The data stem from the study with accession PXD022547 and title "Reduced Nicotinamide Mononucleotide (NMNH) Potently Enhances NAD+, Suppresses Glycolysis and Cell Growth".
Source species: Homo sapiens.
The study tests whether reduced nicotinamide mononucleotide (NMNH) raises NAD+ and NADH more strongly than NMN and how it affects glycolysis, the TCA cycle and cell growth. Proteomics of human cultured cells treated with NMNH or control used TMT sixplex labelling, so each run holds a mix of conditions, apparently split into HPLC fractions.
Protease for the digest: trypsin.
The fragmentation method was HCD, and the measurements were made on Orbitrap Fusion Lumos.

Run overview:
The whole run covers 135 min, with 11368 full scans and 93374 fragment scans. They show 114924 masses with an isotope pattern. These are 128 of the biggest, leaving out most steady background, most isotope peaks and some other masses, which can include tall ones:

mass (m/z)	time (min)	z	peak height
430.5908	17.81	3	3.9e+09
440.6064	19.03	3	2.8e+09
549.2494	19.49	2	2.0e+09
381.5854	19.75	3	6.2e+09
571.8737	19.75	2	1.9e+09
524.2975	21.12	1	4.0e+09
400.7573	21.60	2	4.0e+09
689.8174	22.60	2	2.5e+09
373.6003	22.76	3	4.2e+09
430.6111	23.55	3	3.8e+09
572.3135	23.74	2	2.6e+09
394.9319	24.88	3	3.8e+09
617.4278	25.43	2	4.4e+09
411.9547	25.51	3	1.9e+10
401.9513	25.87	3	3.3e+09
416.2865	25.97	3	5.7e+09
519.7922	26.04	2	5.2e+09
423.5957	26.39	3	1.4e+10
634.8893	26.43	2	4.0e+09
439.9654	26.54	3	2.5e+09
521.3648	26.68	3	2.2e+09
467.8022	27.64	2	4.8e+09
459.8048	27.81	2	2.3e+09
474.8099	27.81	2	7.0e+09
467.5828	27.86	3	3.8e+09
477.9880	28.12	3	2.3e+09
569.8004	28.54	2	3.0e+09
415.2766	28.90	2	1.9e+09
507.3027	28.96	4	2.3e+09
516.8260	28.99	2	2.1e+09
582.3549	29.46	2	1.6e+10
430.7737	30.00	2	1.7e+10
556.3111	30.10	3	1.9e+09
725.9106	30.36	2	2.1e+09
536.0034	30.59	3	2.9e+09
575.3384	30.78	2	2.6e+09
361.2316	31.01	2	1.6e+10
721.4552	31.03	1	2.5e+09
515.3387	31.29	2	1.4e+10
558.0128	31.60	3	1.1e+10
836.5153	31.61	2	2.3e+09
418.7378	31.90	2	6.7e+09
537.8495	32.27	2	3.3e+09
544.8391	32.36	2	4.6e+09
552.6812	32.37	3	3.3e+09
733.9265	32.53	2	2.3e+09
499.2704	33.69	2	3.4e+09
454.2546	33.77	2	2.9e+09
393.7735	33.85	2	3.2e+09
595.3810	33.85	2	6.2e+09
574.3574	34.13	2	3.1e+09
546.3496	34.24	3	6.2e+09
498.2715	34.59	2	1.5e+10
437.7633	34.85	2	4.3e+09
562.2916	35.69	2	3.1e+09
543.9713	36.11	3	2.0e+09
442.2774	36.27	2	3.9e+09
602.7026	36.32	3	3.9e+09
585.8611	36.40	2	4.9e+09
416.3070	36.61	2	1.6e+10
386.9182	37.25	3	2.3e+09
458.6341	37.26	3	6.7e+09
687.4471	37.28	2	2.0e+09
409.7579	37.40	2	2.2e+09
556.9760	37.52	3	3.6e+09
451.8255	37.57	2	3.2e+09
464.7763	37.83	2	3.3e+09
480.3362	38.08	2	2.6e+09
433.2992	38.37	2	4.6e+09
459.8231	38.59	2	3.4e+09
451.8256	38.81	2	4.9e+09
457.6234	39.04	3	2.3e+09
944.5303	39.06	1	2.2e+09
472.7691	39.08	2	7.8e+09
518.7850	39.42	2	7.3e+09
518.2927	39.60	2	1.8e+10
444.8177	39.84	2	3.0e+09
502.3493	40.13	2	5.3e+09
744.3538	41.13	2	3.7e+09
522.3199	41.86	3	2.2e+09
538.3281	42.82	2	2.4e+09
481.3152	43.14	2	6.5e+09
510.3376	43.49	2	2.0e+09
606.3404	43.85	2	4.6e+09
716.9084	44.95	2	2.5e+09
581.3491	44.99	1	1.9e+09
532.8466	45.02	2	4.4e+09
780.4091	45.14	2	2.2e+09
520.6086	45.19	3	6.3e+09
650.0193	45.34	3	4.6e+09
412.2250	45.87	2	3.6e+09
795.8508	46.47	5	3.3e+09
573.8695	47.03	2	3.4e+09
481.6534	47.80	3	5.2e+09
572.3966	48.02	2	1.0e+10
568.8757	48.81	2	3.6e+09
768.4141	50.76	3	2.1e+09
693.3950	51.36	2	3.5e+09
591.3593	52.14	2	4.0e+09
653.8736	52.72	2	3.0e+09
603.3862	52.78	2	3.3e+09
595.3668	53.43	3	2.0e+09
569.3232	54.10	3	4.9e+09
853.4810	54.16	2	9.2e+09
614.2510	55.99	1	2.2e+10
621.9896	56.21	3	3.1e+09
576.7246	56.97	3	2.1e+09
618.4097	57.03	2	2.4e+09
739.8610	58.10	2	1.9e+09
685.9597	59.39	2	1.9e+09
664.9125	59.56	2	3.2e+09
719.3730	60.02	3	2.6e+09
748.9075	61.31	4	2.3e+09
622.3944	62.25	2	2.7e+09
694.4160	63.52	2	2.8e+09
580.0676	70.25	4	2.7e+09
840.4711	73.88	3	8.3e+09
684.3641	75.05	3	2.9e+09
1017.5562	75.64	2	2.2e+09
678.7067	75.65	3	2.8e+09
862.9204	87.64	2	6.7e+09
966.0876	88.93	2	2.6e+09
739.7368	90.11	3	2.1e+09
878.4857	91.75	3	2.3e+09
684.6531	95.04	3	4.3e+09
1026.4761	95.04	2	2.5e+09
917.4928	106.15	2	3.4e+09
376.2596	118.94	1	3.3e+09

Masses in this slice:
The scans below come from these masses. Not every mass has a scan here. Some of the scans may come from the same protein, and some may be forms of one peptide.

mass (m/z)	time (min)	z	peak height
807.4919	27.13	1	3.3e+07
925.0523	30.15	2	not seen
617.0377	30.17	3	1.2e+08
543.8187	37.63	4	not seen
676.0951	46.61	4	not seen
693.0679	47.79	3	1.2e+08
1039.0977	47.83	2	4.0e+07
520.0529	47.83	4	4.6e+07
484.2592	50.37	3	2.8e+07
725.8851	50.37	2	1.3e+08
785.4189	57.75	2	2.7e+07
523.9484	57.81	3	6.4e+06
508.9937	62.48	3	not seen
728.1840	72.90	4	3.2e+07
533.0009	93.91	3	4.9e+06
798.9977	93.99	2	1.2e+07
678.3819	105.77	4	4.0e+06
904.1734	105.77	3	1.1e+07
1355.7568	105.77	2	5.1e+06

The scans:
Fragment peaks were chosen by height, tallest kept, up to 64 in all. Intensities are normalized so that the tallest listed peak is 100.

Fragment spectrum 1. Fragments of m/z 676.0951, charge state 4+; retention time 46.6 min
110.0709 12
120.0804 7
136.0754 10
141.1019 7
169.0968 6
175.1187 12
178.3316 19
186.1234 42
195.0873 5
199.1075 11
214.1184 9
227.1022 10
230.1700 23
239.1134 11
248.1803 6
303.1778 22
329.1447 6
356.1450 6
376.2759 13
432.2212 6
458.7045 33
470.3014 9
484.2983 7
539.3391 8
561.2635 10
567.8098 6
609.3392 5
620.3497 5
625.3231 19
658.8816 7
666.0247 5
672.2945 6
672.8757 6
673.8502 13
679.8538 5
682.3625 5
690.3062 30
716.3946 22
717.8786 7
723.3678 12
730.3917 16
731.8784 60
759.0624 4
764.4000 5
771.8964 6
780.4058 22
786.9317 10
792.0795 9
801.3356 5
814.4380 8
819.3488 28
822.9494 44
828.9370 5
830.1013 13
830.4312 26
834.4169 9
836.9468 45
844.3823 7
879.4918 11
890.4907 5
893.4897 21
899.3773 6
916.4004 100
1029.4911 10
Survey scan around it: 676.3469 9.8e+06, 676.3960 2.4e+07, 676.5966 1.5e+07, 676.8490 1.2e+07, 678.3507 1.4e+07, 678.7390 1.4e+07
Matched peaks: {"136.0754": "imm(Y)", "175.1187": "y1", "186.1234": "a2", "199.1075": "internal PE-CO", "214.1184": "b2", "227.1022": "internal PE", "230.1700": "tag ion", "303.1778": "y2", "329.1447": "b3", "356.1450": "internal PEE", "432.2212": "y3", "458.7045": "y7++", "561.2635": "y4", "666.0247": "y14+++", "672.2945": "y5-H2O", "690.3062": "y5", "723.3678": "b10-NH3++", "731.8784": "b10++", "771.8964": "b11-NH3++", "780.4058": "b11++", "801.3356": "y6-H2O", "819.3488": "y6", "836.9468": "b12++", "893.4897": "b13++", "899.3773": "y7-NH3", "916.4004": "y7", "1029.4911": "y8"}
Best match: NVDVYDK(tmt)RENPLLPEEEEQR
ID confidence: high
Alternatives: -

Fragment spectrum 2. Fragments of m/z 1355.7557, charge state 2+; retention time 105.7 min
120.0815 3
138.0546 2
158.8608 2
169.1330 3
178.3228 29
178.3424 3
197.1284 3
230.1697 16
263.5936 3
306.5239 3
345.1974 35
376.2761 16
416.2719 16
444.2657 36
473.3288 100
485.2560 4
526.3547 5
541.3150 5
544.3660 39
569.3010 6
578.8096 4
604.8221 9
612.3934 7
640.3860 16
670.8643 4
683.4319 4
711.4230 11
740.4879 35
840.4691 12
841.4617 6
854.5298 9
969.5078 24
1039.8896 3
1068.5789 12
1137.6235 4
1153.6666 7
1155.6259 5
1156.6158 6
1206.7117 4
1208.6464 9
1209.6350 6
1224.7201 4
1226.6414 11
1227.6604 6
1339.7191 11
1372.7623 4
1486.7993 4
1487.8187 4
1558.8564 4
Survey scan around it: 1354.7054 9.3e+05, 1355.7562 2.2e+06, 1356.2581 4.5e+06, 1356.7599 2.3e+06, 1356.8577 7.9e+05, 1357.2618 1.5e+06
Matched peaks: {"120.0815": "imm(F)", "169.1330": "internal VP-CO", "197.1284": "internal VP", "230.1697": "tag ion", "345.1974": "b1", "376.2761": "y1", "416.2719": "a2", "444.2657": "b2", "473.3288": "y2", "526.3547": "y3-H2O", "541.3150": "b3", "544.3660": "y3", "612.3934": "a4", "640.3860": "b4", "683.4319": "a5", "711.4230": "b5", "740.4879": "y5", "840.4691": "b6", "854.5298": "y6", "969.5078": "b7", "1068.5789": "b8", "1153.6666": "y9", "1206.7117": "y10-H2O", "1208.6464": "b10-H2O", "1224.7201": "y10", "1226.6414": "b10", "1339.7191": "b11", "1486.7993": "b12"}
Best match: (tmt)-DVPVAEEVSALFAGELNPVAPK(tmt)
ID confidence: high
Alternatives: -

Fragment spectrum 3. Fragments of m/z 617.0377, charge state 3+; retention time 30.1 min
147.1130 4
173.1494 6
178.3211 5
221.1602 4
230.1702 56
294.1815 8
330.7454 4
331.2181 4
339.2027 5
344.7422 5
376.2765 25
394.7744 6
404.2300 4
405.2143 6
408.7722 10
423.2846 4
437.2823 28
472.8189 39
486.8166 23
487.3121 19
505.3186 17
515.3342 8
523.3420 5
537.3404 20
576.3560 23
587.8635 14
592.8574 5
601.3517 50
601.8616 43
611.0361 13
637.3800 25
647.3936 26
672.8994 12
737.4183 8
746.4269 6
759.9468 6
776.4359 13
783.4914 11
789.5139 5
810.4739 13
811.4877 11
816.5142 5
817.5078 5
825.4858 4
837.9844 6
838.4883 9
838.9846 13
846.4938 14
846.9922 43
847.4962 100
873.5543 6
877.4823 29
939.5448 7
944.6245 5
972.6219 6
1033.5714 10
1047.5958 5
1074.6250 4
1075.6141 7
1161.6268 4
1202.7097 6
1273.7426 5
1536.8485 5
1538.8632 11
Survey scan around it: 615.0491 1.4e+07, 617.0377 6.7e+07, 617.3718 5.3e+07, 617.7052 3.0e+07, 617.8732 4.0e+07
Matched peaks: {"230.1702": "tag ion", "331.2181": "b1", "344.7422": "b2++", "376.2765": "y1", "408.7722": "b3++", "437.2823": "b4++", "486.8166": "b5++", "487.3121": "y2-H2O", "505.3186": "y2", "537.3404": "b6++", "576.3560": "y3", "592.8574": "b7-H2O++", "601.8616": "b7++", "611.0361": "prec-H2O+++", "637.3800": "b8++", "647.3936": "y4", "672.8994": "b9++", "737.4183": "b10++", "759.9468": "y10++", "776.4359": "y5", "873.5543": "b4", "877.4823": "y6", "944.6245": "a5", "972.6219": "b5", "1033.5714": "y8", "1161.6268": "y9", "1202.7097": "b7", "1273.7426": "b8"}
Best match: (tmt)-TK(tmt)QGVTEAAEK(tmt)
ID confidence: high
Alternatives: -

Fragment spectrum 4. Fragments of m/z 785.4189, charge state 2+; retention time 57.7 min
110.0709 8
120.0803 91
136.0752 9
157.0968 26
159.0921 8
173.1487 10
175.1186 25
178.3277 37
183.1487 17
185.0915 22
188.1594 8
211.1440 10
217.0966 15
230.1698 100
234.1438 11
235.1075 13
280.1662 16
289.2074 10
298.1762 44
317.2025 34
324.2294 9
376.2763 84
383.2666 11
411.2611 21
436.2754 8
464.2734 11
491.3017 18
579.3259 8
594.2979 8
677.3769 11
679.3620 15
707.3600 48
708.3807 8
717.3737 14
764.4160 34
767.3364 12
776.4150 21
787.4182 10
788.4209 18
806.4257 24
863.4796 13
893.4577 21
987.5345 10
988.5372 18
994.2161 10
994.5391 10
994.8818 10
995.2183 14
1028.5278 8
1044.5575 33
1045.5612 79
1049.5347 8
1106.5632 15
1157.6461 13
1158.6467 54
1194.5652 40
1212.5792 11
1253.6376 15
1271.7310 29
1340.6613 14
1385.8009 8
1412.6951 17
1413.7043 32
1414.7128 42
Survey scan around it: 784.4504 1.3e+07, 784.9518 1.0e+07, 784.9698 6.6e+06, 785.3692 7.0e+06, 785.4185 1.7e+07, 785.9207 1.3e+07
Matched peaks: {"120.0803": "imm(F)", "159.0921": "imm(W)", "230.1698": "tag ion", "289.2074": "a1", "317.2025": "b1", "376.2763": "y1", "436.2754": "a2", "464.2734": "b2", "491.3017": "y2", "677.3769": "y3", "679.3620": "a5", "707.3600": "b5", "764.4160": "y4", "776.4150": "prec-H2O++", "788.4209": "b6-H2O", "806.4257": "b6", "863.4796": "y5", "893.4577": "b7", "1049.5347": "y7", "1106.5632": "y8", "1194.5652": "b9", "1253.6376": "y9"}
Best match: (tmt)-SFGGEVSWDK(tmt)
ID confidence: high
Alternatives: -

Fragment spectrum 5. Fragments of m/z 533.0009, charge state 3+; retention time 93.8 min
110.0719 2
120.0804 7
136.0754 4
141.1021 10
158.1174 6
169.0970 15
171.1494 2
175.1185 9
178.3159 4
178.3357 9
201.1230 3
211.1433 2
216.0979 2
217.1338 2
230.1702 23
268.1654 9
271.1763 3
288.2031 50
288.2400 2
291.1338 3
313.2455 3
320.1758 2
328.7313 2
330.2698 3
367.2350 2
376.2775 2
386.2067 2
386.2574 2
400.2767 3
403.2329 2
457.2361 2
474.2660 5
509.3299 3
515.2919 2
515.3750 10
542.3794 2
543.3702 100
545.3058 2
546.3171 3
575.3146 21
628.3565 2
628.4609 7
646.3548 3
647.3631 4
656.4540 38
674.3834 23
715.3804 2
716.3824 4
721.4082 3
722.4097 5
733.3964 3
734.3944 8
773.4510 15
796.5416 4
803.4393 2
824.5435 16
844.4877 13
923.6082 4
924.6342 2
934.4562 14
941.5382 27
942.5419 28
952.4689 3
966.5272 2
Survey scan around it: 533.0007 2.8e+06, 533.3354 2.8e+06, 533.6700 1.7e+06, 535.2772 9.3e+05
Matched peaks: {"141.1021": "internal PA-CO", "169.0970": "internal PA", "175.1185": "y1", "201.1230": "internal VT", "211.1433": "internal LP", "230.1702": "tag ion", "268.1654": "internal PAV", "271.1763": "y2-NH3", "288.2031": "y2", "328.7313": "b3++", "367.2350": "internal PAVV", "386.2067": "y3-NH3", "403.2329": "y3", "457.2361": "y4-NH3", "474.2660": "y4", "515.3750": "a2", "543.3702": "b2", "575.3146": "y5", "628.4609": "a3", "656.4540": "b3", "674.3834": "y6", "773.4510": "y7", "824.5435": "b5", "844.4877": "y8", "923.6082": "b6", "941.5382": "y9", "942.5419": "y9 iso1"}
Best match: (tmt)-LK(lac)LPAVVTADLR
ID confidence: medium
Alternatives: -

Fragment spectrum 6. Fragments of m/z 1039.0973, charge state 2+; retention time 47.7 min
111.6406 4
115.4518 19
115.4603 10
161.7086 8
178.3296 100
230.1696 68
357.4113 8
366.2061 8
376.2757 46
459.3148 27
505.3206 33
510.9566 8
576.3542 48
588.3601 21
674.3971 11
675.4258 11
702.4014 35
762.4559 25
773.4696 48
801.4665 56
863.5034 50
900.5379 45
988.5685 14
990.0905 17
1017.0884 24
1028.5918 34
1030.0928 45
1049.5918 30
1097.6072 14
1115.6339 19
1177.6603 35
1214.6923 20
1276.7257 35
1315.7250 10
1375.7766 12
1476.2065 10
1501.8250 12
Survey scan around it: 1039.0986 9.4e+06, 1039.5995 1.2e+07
Matched peaks: {"230.1696": "tag ion", "376.2757": "y1", "459.3148": "b2", "505.3206": "y2", "576.3542": "y3", "588.3601": "b3", "675.4258": "y4", "702.4014": "b4", "762.4559": "y5", "773.4696": "a5", "801.4665": "b5", "863.5034": "y6", "900.5379": "b6", "988.5685": "y14++", "1028.5918": "b7", "1030.0928": "prec-H2O++", "1049.5918": "y8", "1097.6072": "b8-H2O", "1115.6339": "b8", "1177.6603": "y9", "1214.6923": "b9", "1276.7257": "y10", "1315.7250": "b10", "1375.7766": "y11", "1501.8250": "b12"}
Best match: TK(tmt)ENVVQSVTSVAEK(tmt)
ID confidence: high
Alternatives: -

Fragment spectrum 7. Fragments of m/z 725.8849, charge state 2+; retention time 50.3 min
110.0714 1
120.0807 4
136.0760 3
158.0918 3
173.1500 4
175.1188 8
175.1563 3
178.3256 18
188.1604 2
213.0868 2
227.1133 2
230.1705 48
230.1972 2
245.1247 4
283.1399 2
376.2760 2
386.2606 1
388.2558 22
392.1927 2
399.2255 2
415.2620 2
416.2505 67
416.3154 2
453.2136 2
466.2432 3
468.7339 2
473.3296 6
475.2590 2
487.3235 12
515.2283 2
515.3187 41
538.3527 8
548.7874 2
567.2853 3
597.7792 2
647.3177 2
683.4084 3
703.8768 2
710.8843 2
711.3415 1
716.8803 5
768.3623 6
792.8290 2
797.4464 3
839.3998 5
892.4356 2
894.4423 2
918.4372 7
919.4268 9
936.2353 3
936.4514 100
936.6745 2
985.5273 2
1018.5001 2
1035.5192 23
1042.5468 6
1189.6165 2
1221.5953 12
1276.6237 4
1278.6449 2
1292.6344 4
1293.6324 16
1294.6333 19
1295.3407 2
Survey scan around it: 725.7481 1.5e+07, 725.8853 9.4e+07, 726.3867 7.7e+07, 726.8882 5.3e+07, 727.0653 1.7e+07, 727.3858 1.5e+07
Matched peaks: {"120.0807": "imm(F)", "158.0918": "y1-NH3", "175.1188": "y1", "230.1705": "tag ion", "245.1247": "y2-NH3", "283.1399": "internal PAGG", "388.2558": "a1", "392.1927": "y3-NH3", "416.2505": "b1", "466.2432": "y4", "468.7339": "y10++", "487.3235": "a2", "515.3187": "b2", "567.2853": "y5", "683.4084": "b4", "711.3415": "y7", "716.8803": "prec-H2O++", "768.3623": "y8", "797.4464": "b6", "839.3998": "y9", "918.4372": "y10-H2O", "919.4268": "y10-NH3", "936.4514": "y10", "985.5273": "b8", "1018.5001": "y11-NH3", "1035.5192": "y11", "1042.5468": "b9", "1189.6165": "b10"}
Best match: (tmt)-WVPAGGSTGFSR
ID confidence: high
Alternatives: -

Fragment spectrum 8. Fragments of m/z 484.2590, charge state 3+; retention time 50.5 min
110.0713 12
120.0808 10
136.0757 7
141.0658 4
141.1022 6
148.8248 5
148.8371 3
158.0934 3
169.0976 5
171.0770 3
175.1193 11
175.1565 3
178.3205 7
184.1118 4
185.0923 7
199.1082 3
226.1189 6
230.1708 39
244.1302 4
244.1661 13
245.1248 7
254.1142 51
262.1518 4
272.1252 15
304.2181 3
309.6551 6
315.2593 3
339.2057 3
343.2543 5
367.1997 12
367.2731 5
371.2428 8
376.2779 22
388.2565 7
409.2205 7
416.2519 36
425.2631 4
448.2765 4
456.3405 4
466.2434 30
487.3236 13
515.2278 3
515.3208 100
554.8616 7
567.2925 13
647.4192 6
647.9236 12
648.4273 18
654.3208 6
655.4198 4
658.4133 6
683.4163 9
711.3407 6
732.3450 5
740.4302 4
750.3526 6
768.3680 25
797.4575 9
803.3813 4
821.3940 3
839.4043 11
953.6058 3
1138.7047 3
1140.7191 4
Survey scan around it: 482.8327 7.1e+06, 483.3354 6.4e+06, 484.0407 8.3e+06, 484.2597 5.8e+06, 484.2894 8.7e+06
Same neutral mass as scan 7, at another charge and at about the same time. Recurring here: that scan's b4, b6, y1, y4, y5, y7, y8 and y9.
Matched peaks: {"120.0808": "imm(F)", "141.1022": "internal PA-CO", "158.0934": "y1-NH3", "169.0976": "internal PA", "175.1193": "y1", "226.1189": "internal PAG", "230.1708": "tag ion", "245.1248": "y2-NH3", "262.1518": "y2", "388.2565": "a1", "409.2205": "y3", "416.2519": "b1", "466.2434": "y4", "487.3236": "a2", "515.3208": "b2", "567.2925": "y5", "654.3208": "y6", "655.4198": "a4", "683.4163": "b4", "711.3407": "y7", "740.4302": "b5", "750.3526": "y8-H2O", "768.3680": "y8", "797.4575": "b6", "821.3940": "y9-H2O", "839.4043": "y9"}
Best match: (tmt)-WVPAGGSTGFSR
ID confidence: high
Alternatives: -

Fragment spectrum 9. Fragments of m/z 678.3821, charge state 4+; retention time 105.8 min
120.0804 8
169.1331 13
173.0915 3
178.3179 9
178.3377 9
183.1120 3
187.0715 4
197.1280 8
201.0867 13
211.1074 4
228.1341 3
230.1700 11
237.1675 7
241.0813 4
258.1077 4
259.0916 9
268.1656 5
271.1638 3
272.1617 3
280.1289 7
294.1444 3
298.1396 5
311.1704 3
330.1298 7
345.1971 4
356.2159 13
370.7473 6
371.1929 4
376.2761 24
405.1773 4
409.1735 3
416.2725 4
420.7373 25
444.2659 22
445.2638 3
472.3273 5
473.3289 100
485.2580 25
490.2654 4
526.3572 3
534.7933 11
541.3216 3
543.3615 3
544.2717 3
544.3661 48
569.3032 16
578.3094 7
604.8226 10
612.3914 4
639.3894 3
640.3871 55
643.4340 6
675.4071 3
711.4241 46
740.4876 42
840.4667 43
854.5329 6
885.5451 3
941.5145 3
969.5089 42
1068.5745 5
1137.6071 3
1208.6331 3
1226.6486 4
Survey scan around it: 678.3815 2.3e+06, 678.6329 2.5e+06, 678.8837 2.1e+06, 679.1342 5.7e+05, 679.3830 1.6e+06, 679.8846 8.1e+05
Same neutral mass as scan 2, in a different charge state and at about the same time. Shared peaks include scan 2's b7, b8, b10, y1, y2, y3, y5 and y6.
Matched peaks: {"120.0804": "imm(F)", "169.1331": "internal VP-CO", "173.0915": "internal AE-CO", "187.0715": "internal GE", "197.1280": "internal VP", "201.0867": "internal AE", "228.1341": "internal LN", "230.1700": "tag ion", "237.1675": "y2++", "241.0813": "internal EE-H2O", "258.1077": "internal AGE", "259.0916": "internal EE", "268.1656": "internal PVA", "272.1617": "internal SAL", "311.1704": "internal NPV", "330.1298": "internal AEE", "345.1971": "b1", "370.7473": "y5++", "371.1929": "internal AGEL", "376.2761": "y1", "405.1773": "internal FAGE", "416.2725": "a2", "444.2659": "b2", "473.3289": "y2", "526.3572": "y3-H2O", "541.3216": "b3", "544.3661": "y3", "612.3914": "a4", "640.3871": "b4", "643.4340": "y4", "711.4241": "b5", "740.4876": "y5", "840.4667": "b6", "854.5329": "y6", "941.5145": "a7", "969.5089": "b7", "1068.5745": "b8", "1137.6071": "b9-H2O", "1208.6331": "b10-H2O", "1226.6486": "b10"}
Best match: (tmt)-DVPVAEEVSALFAGELNPVAPK(tmt)
ID confidence: high
Alternatives: -

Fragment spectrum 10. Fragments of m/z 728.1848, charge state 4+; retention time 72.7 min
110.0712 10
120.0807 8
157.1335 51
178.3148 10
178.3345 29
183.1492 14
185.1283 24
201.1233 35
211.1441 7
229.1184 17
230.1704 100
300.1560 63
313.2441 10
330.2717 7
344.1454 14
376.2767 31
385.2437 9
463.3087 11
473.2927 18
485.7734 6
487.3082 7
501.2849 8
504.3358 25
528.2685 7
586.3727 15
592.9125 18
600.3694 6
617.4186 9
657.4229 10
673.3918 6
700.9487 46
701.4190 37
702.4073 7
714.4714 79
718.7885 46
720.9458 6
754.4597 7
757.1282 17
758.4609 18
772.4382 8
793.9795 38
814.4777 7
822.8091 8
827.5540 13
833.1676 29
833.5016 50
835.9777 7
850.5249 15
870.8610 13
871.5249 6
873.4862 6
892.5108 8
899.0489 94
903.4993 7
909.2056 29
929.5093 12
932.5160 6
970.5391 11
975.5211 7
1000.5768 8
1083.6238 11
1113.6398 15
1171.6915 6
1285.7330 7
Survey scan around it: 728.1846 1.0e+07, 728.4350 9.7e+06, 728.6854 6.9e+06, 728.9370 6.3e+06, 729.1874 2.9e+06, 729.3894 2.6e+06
Matched peaks: {"157.1335": "a2", "183.1492": "internal PL-CO", "185.1283": "b2", "201.1233": "internal LD-CO", "211.1441": "internal PL", "229.1184": "internal LD", "230.1704": "tag ion", "300.1560": "b3", "344.1454": "internal DID", "376.2767": "y1", "473.2927": "internal DK(tmt)", "487.3082": "y2-NH3", "504.3358": "y2", "528.2685": "b5", "586.3727": "internal LDK(tmt)", "592.9125": "y6++", "617.4186": "y3", "700.9487": "y8++", "714.4714": "y4", "718.7885": "y13+++", "757.1282": "y14+++", "758.4609": "y9++", "793.9795": "y10++", "827.5540": "y5", "833.1676": "y16+++", "833.5016": "y16+++ iso1", "850.5249": "y11++", "870.8610": "y17+++", "899.0489": "y12++", "909.2056": "y18+++", "1113.6398": "b8"}
Best match: ALDIDLDK(tmt)PLADSEK(tmt)LPIQK(tmt)
ID confidence: high
Alternatives: -

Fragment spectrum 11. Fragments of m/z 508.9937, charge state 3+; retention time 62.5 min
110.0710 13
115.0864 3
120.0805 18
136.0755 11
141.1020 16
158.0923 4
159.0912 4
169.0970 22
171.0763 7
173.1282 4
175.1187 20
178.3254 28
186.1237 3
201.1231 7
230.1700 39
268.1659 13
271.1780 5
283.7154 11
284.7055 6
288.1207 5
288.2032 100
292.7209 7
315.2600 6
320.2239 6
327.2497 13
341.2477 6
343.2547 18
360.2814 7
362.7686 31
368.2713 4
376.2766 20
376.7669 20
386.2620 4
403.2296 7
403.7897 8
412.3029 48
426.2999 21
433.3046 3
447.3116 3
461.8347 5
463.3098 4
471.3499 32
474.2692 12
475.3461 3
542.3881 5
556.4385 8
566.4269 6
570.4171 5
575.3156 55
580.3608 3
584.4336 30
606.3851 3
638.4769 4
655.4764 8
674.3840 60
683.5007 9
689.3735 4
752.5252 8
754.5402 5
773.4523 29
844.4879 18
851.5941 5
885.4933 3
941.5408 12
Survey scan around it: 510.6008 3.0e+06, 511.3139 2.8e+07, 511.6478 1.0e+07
Matched peaks: {"141.1020": "internal PA-CO", "158.0923": "y1-NH3", "169.0970": "internal PA", "173.1282": "internal VT-CO", "175.1187": "y1", "201.1231": "internal VT", "230.1700": "tag ion", "268.1659": "internal PAV", "271.1780": "y2-NH3", "283.7154": "b3-H2O++", "288.1207": "internal TAD", "288.2032": "y2", "292.7209": "b3++", "341.2477": "b4++", "376.7669": "b5++", "403.2296": "y3", "426.2999": "b6++", "471.3499": "b2", "474.2692": "y4", "556.4385": "a3", "566.4269": "b3-H2O", "575.3156": "y5", "584.4336": "b3", "674.3840": "y6", "752.5252": "b5", "773.4523": "y7", "844.4879": "y8", "851.5941": "b6", "941.5408": "y9"}
Best match: LK(tmt)LPAVVTADLR
ID confidence: high
Alternatives: -

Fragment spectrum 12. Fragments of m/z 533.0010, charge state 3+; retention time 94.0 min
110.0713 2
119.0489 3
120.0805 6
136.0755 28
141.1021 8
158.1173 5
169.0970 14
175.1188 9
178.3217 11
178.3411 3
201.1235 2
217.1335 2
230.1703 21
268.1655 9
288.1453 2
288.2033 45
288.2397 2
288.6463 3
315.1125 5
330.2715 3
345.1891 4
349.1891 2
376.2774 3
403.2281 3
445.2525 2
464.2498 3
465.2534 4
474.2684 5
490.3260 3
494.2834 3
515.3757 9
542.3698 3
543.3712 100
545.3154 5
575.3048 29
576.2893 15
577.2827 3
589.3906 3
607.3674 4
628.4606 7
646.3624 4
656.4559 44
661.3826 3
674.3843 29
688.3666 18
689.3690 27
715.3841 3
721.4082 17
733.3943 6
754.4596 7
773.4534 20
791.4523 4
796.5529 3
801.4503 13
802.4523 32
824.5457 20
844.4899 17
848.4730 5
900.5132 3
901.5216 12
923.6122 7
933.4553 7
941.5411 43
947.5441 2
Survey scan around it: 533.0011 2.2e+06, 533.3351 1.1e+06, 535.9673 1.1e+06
Against scan 11, this peptide measures about 72.02 Da heavier. Recurring here: scan 11's y1, y2, y3, y4, y6, y7, y8 and y9. Moved by the same mass: scan 11's b2 to 543.3712, b3 to 656.4559, b5 to 824.5457, b6 to 923.6122.
Matched peaks: {"141.1021": "internal PA-CO", "169.0970": "internal PA", "175.1188": "y1", "201.1235": "internal VT", "230.1703": "tag ion", "268.1655": "internal PAV", "288.2033": "y2", "403.2281": "y3", "474.2684": "y4", "515.3757": "a2", "543.3712": "b2", "628.4606": "a3", "656.4559": "b3", "674.3843": "y6", "773.4534": "y7", "796.5529": "a5", "824.5457": "b5", "844.4899": "y8", "923.6122": "b6", "941.5411": "y9"}
Best match: (tmt)-LK(lac)LPAVVTADLR
ID confidence: medium
Alternatives: -

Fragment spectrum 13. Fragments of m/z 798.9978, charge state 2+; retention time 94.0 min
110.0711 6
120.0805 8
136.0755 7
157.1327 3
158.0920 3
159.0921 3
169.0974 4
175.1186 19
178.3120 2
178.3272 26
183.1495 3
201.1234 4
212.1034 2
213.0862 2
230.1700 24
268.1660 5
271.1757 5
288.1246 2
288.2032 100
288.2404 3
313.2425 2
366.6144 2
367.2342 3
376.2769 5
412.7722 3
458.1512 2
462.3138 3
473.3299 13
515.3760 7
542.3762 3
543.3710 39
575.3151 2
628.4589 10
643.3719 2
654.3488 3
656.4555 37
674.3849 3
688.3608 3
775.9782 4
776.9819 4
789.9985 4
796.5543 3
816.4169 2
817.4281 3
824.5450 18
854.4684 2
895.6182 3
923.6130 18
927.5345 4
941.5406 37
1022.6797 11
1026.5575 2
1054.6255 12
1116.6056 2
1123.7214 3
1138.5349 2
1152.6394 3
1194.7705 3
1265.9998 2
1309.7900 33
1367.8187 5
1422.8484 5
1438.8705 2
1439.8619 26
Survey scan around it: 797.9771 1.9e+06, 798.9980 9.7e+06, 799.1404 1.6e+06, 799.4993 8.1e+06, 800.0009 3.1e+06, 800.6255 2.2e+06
Relative to scan 11, the neutral mass is about 72.02 Da heavier. The peaks in common include that scan's y1, y2, y5, y6 and y9. Moved by the same mass, divided by the ion's charge: scan 11's b2 to 543.3710, b3 to 656.4555, b5 to 824.5450, b6 to 923.6130, b6++ to 462.3138.
Matched peaks: {"158.0920": "y1-NH3", "169.0974": "internal PA", "175.1186": "y1", "201.1234": "internal VT", "230.1700": "tag ion", "268.1660": "internal PAV", "271.1757": "y2-NH3", "288.2032": "y2", "367.2342": "internal PAVV", "462.3138": "b6++", "515.3760": "a2", "543.3710": "b2", "575.3151": "y5", "628.4589": "a3", "656.4555": "b3", "674.3849": "y6", "789.9985": "prec-H2O++", "796.5543": "a5", "824.5450": "b5", "895.6182": "a6", "923.6130": "b6", "941.5406": "y9", "1022.6797": "b7", "1054.6255": "y10", "1123.7214": "b8", "1194.7705": "b9", "1309.7900": "b10"}
Best match: (tmt)-LK(lac)LPAVVTADLR
ID confidence: medium
Alternatives: -

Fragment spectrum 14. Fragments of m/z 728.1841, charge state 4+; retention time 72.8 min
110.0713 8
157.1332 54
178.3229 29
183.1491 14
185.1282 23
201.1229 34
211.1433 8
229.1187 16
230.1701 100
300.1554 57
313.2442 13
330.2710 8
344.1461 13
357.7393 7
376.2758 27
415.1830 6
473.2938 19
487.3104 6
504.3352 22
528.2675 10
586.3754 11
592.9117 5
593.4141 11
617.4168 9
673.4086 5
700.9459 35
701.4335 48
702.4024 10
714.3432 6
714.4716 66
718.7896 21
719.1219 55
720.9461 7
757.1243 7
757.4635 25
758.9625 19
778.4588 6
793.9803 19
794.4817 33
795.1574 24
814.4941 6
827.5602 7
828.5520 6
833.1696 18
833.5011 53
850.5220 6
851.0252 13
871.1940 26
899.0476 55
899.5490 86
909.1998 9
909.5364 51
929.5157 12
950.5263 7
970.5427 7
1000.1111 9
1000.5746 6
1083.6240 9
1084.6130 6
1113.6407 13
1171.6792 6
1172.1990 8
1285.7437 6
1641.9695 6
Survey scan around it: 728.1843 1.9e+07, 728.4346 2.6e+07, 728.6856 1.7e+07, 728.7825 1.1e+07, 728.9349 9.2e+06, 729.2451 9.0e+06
Same precursor as scan 10 and at about the same time. Shared peaks include that scan's y8++, y10++, y11++, y12++, y13+++, y14+++, y16+++ and y18+++.
Matched peaks: {"157.1332": "a2", "185.1282": "b2", "230.1701": "tag ion", "300.1554": "b3", "344.1461": "internal DID", "357.7393": "y4++", "376.2758": "y1", "487.3104": "y2-NH3", "504.3352": "y2", "528.2675": "b5", "586.3754": "internal LDK(tmt)", "592.9117": "y6++", "617.4168": "y3", "700.9459": "y8++", "714.4716": "y4", "718.7896": "y13+++", "757.1243": "y14+++", "793.9803": "y10++", "794.4817": "y10++ iso1", "827.5602": "y5", "833.1696": "y16+++", "850.5220": "y11++", "899.0476": "y12++", "899.5490": "y12++ iso1", "909.1998": "y18+++", "1113.6407": "b8"}
Best match: ALDIDLDK(tmt)PLADSEK(tmt)LPIQK(tmt)
ID confidence: high
Alternatives: -

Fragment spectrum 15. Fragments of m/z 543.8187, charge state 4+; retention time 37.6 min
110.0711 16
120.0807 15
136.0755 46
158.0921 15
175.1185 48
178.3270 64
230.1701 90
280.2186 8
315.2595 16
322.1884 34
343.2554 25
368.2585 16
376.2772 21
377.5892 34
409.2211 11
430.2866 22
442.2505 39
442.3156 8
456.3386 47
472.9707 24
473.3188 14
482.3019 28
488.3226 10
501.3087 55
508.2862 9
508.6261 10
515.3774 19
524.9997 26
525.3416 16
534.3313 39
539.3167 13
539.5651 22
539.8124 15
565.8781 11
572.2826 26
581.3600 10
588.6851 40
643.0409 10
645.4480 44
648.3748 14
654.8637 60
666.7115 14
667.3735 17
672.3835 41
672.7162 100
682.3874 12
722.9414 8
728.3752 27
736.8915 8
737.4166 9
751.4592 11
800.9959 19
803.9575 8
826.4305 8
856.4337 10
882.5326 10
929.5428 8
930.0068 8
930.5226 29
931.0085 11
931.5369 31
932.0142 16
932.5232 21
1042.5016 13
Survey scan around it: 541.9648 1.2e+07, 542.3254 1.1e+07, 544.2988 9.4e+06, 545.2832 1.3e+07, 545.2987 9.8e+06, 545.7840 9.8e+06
Matched peaks: {"136.0755": "imm(Y)", "158.0921": "y1-NH3", "175.1185": "y1", "230.1701": "tag ion", "377.5892": "b4+++", "409.2211": "y3", "482.3019": "b6+++", "501.3087": "b7+++", "534.3313": "b8+++", "539.3167": "prec-H2O++++", "539.5651": "prec-NH3++++", "539.8124": "prec-NH3++++ iso1", "565.8781": "b4++", "572.2826": "y4", "588.6851": "b9+++", "643.0409": "b10+++", "666.7115": "b11+++", "722.9414": "b6++", "728.3752": "y6", "751.4592": "b7++", "800.9959": "b8++", "856.4337": "y7", "882.5326": "b9++", "1042.5016": "y8"}
Best match: (tmt)-K(tmt)GK(tmt)EWQGVYYAR
ID confidence: high
Alternatives: -

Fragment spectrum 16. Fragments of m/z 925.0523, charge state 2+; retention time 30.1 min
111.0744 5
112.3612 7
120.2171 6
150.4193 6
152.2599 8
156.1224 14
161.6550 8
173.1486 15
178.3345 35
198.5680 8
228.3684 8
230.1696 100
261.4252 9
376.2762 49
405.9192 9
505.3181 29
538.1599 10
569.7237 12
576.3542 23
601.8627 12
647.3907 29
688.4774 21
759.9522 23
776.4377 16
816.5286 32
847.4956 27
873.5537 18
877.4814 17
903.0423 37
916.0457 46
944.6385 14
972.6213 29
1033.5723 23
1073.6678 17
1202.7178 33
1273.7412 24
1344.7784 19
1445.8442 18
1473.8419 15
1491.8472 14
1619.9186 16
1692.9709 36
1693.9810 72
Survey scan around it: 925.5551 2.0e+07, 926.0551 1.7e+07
The same neutral mass as scan 3, at another charge and at about the same time. Recurring here: scan 3's y1, y2, y3, y4, y5, y6, y8 and y10++.
Matched peaks: {"230.1696": "tag ion", "376.2762": "y1", "505.3181": "y2", "576.3542": "y3", "601.8627": "b7++", "647.3907": "y4", "688.4774": "b2", "759.9522": "y10++", "776.4377": "y5", "816.5286": "b3", "873.5537": "b4", "877.4814": "y6", "916.0457": "prec-H2O++", "972.6213": "b5", "1033.5723": "y8", "1073.6678": "b6", "1202.7178": "b7", "1273.7412": "b8", "1344.7784": "b9", "1445.8442": "a10", "1473.8419": "b10"}
Best match: (tmt)-TK(tmt)QGVTEAAEK(tmt)
ID confidence: high
Alternatives: -

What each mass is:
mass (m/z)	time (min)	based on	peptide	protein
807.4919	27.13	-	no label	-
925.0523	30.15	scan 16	(tmt)-TK(tmt)QGVTEAAEK(tmt)	SNCG (or a close relative)
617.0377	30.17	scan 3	(tmt)-TK(tmt)QGVTEAAEK(tmt)	SNCG (or a close relative)
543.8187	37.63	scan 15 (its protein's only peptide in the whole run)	(tmt)-K(tmt)GK(tmt)EWQGVYYAR	PDE8B (rests on one peptide)
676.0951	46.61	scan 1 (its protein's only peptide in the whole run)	NVDVYDK(tmt)RENPLLPEEEEQR	EIF4G2 (rests on one peptide)
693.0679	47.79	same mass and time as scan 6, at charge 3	TK(tmt)ENVVQSVTSVAEK(tmt)	SNCG
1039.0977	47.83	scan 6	TK(tmt)ENVVQSVTSVAEK(tmt)	SNCG
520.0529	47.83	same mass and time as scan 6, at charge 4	TK(tmt)ENVVQSVTSVAEK(tmt)	SNCG
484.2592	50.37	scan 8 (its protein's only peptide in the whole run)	(tmt)-WVPAGGSTGFSR	ENAH (rests on one peptide)
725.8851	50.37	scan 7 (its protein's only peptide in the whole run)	(tmt)-WVPAGGSTGFSR	ENAH (rests on one peptide)
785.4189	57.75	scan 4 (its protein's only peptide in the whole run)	(tmt)-SFGGEVSWDK(tmt)	PES1 (rests on one peptide)
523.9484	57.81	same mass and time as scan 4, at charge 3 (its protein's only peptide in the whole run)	(tmt)-SFGGEVSWDK(tmt)	PES1 (rests on one peptide)
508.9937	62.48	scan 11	LK(tmt)LPAVVTADLR	ETFB
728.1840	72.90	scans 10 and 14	ALDIDLDK(tmt)PLADSEK(tmt)LPIQK(tmt)	AP3D1
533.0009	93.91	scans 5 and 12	(tmt)-LK(lac)LPAVVTADLR (uncertain)	ETFB, if the peptide is right
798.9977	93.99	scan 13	(tmt)-LK(lac)LPAVVTADLR (uncertain)	ETFB, if the peptide is right
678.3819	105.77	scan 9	(tmt)-DVPVAEEVSALFAGELNPVAPK(tmt)	AP3D1
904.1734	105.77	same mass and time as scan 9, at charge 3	(tmt)-DVPVAEEVSALFAGELNPVAPK(tmt)	AP3D1
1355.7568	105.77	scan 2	(tmt)-DVPVAEEVSALFAGELNPVAPK(tmt)	AP3D1

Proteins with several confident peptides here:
- Scans 2, 9, 10 and 14: 2 peptides of AP-3 complex subunit delta-1 (AP3D1, O14617). These scans cover residues 589-610 and 801-820 of its 1153 residues.
- Scans 3, 6 and 16: 2 peptides of Gamma-synuclein (SNCG, O76070). These scans cover residues 22-32 and 44-58 of its 127 residues. 1 of the peptides could also come from a close relative.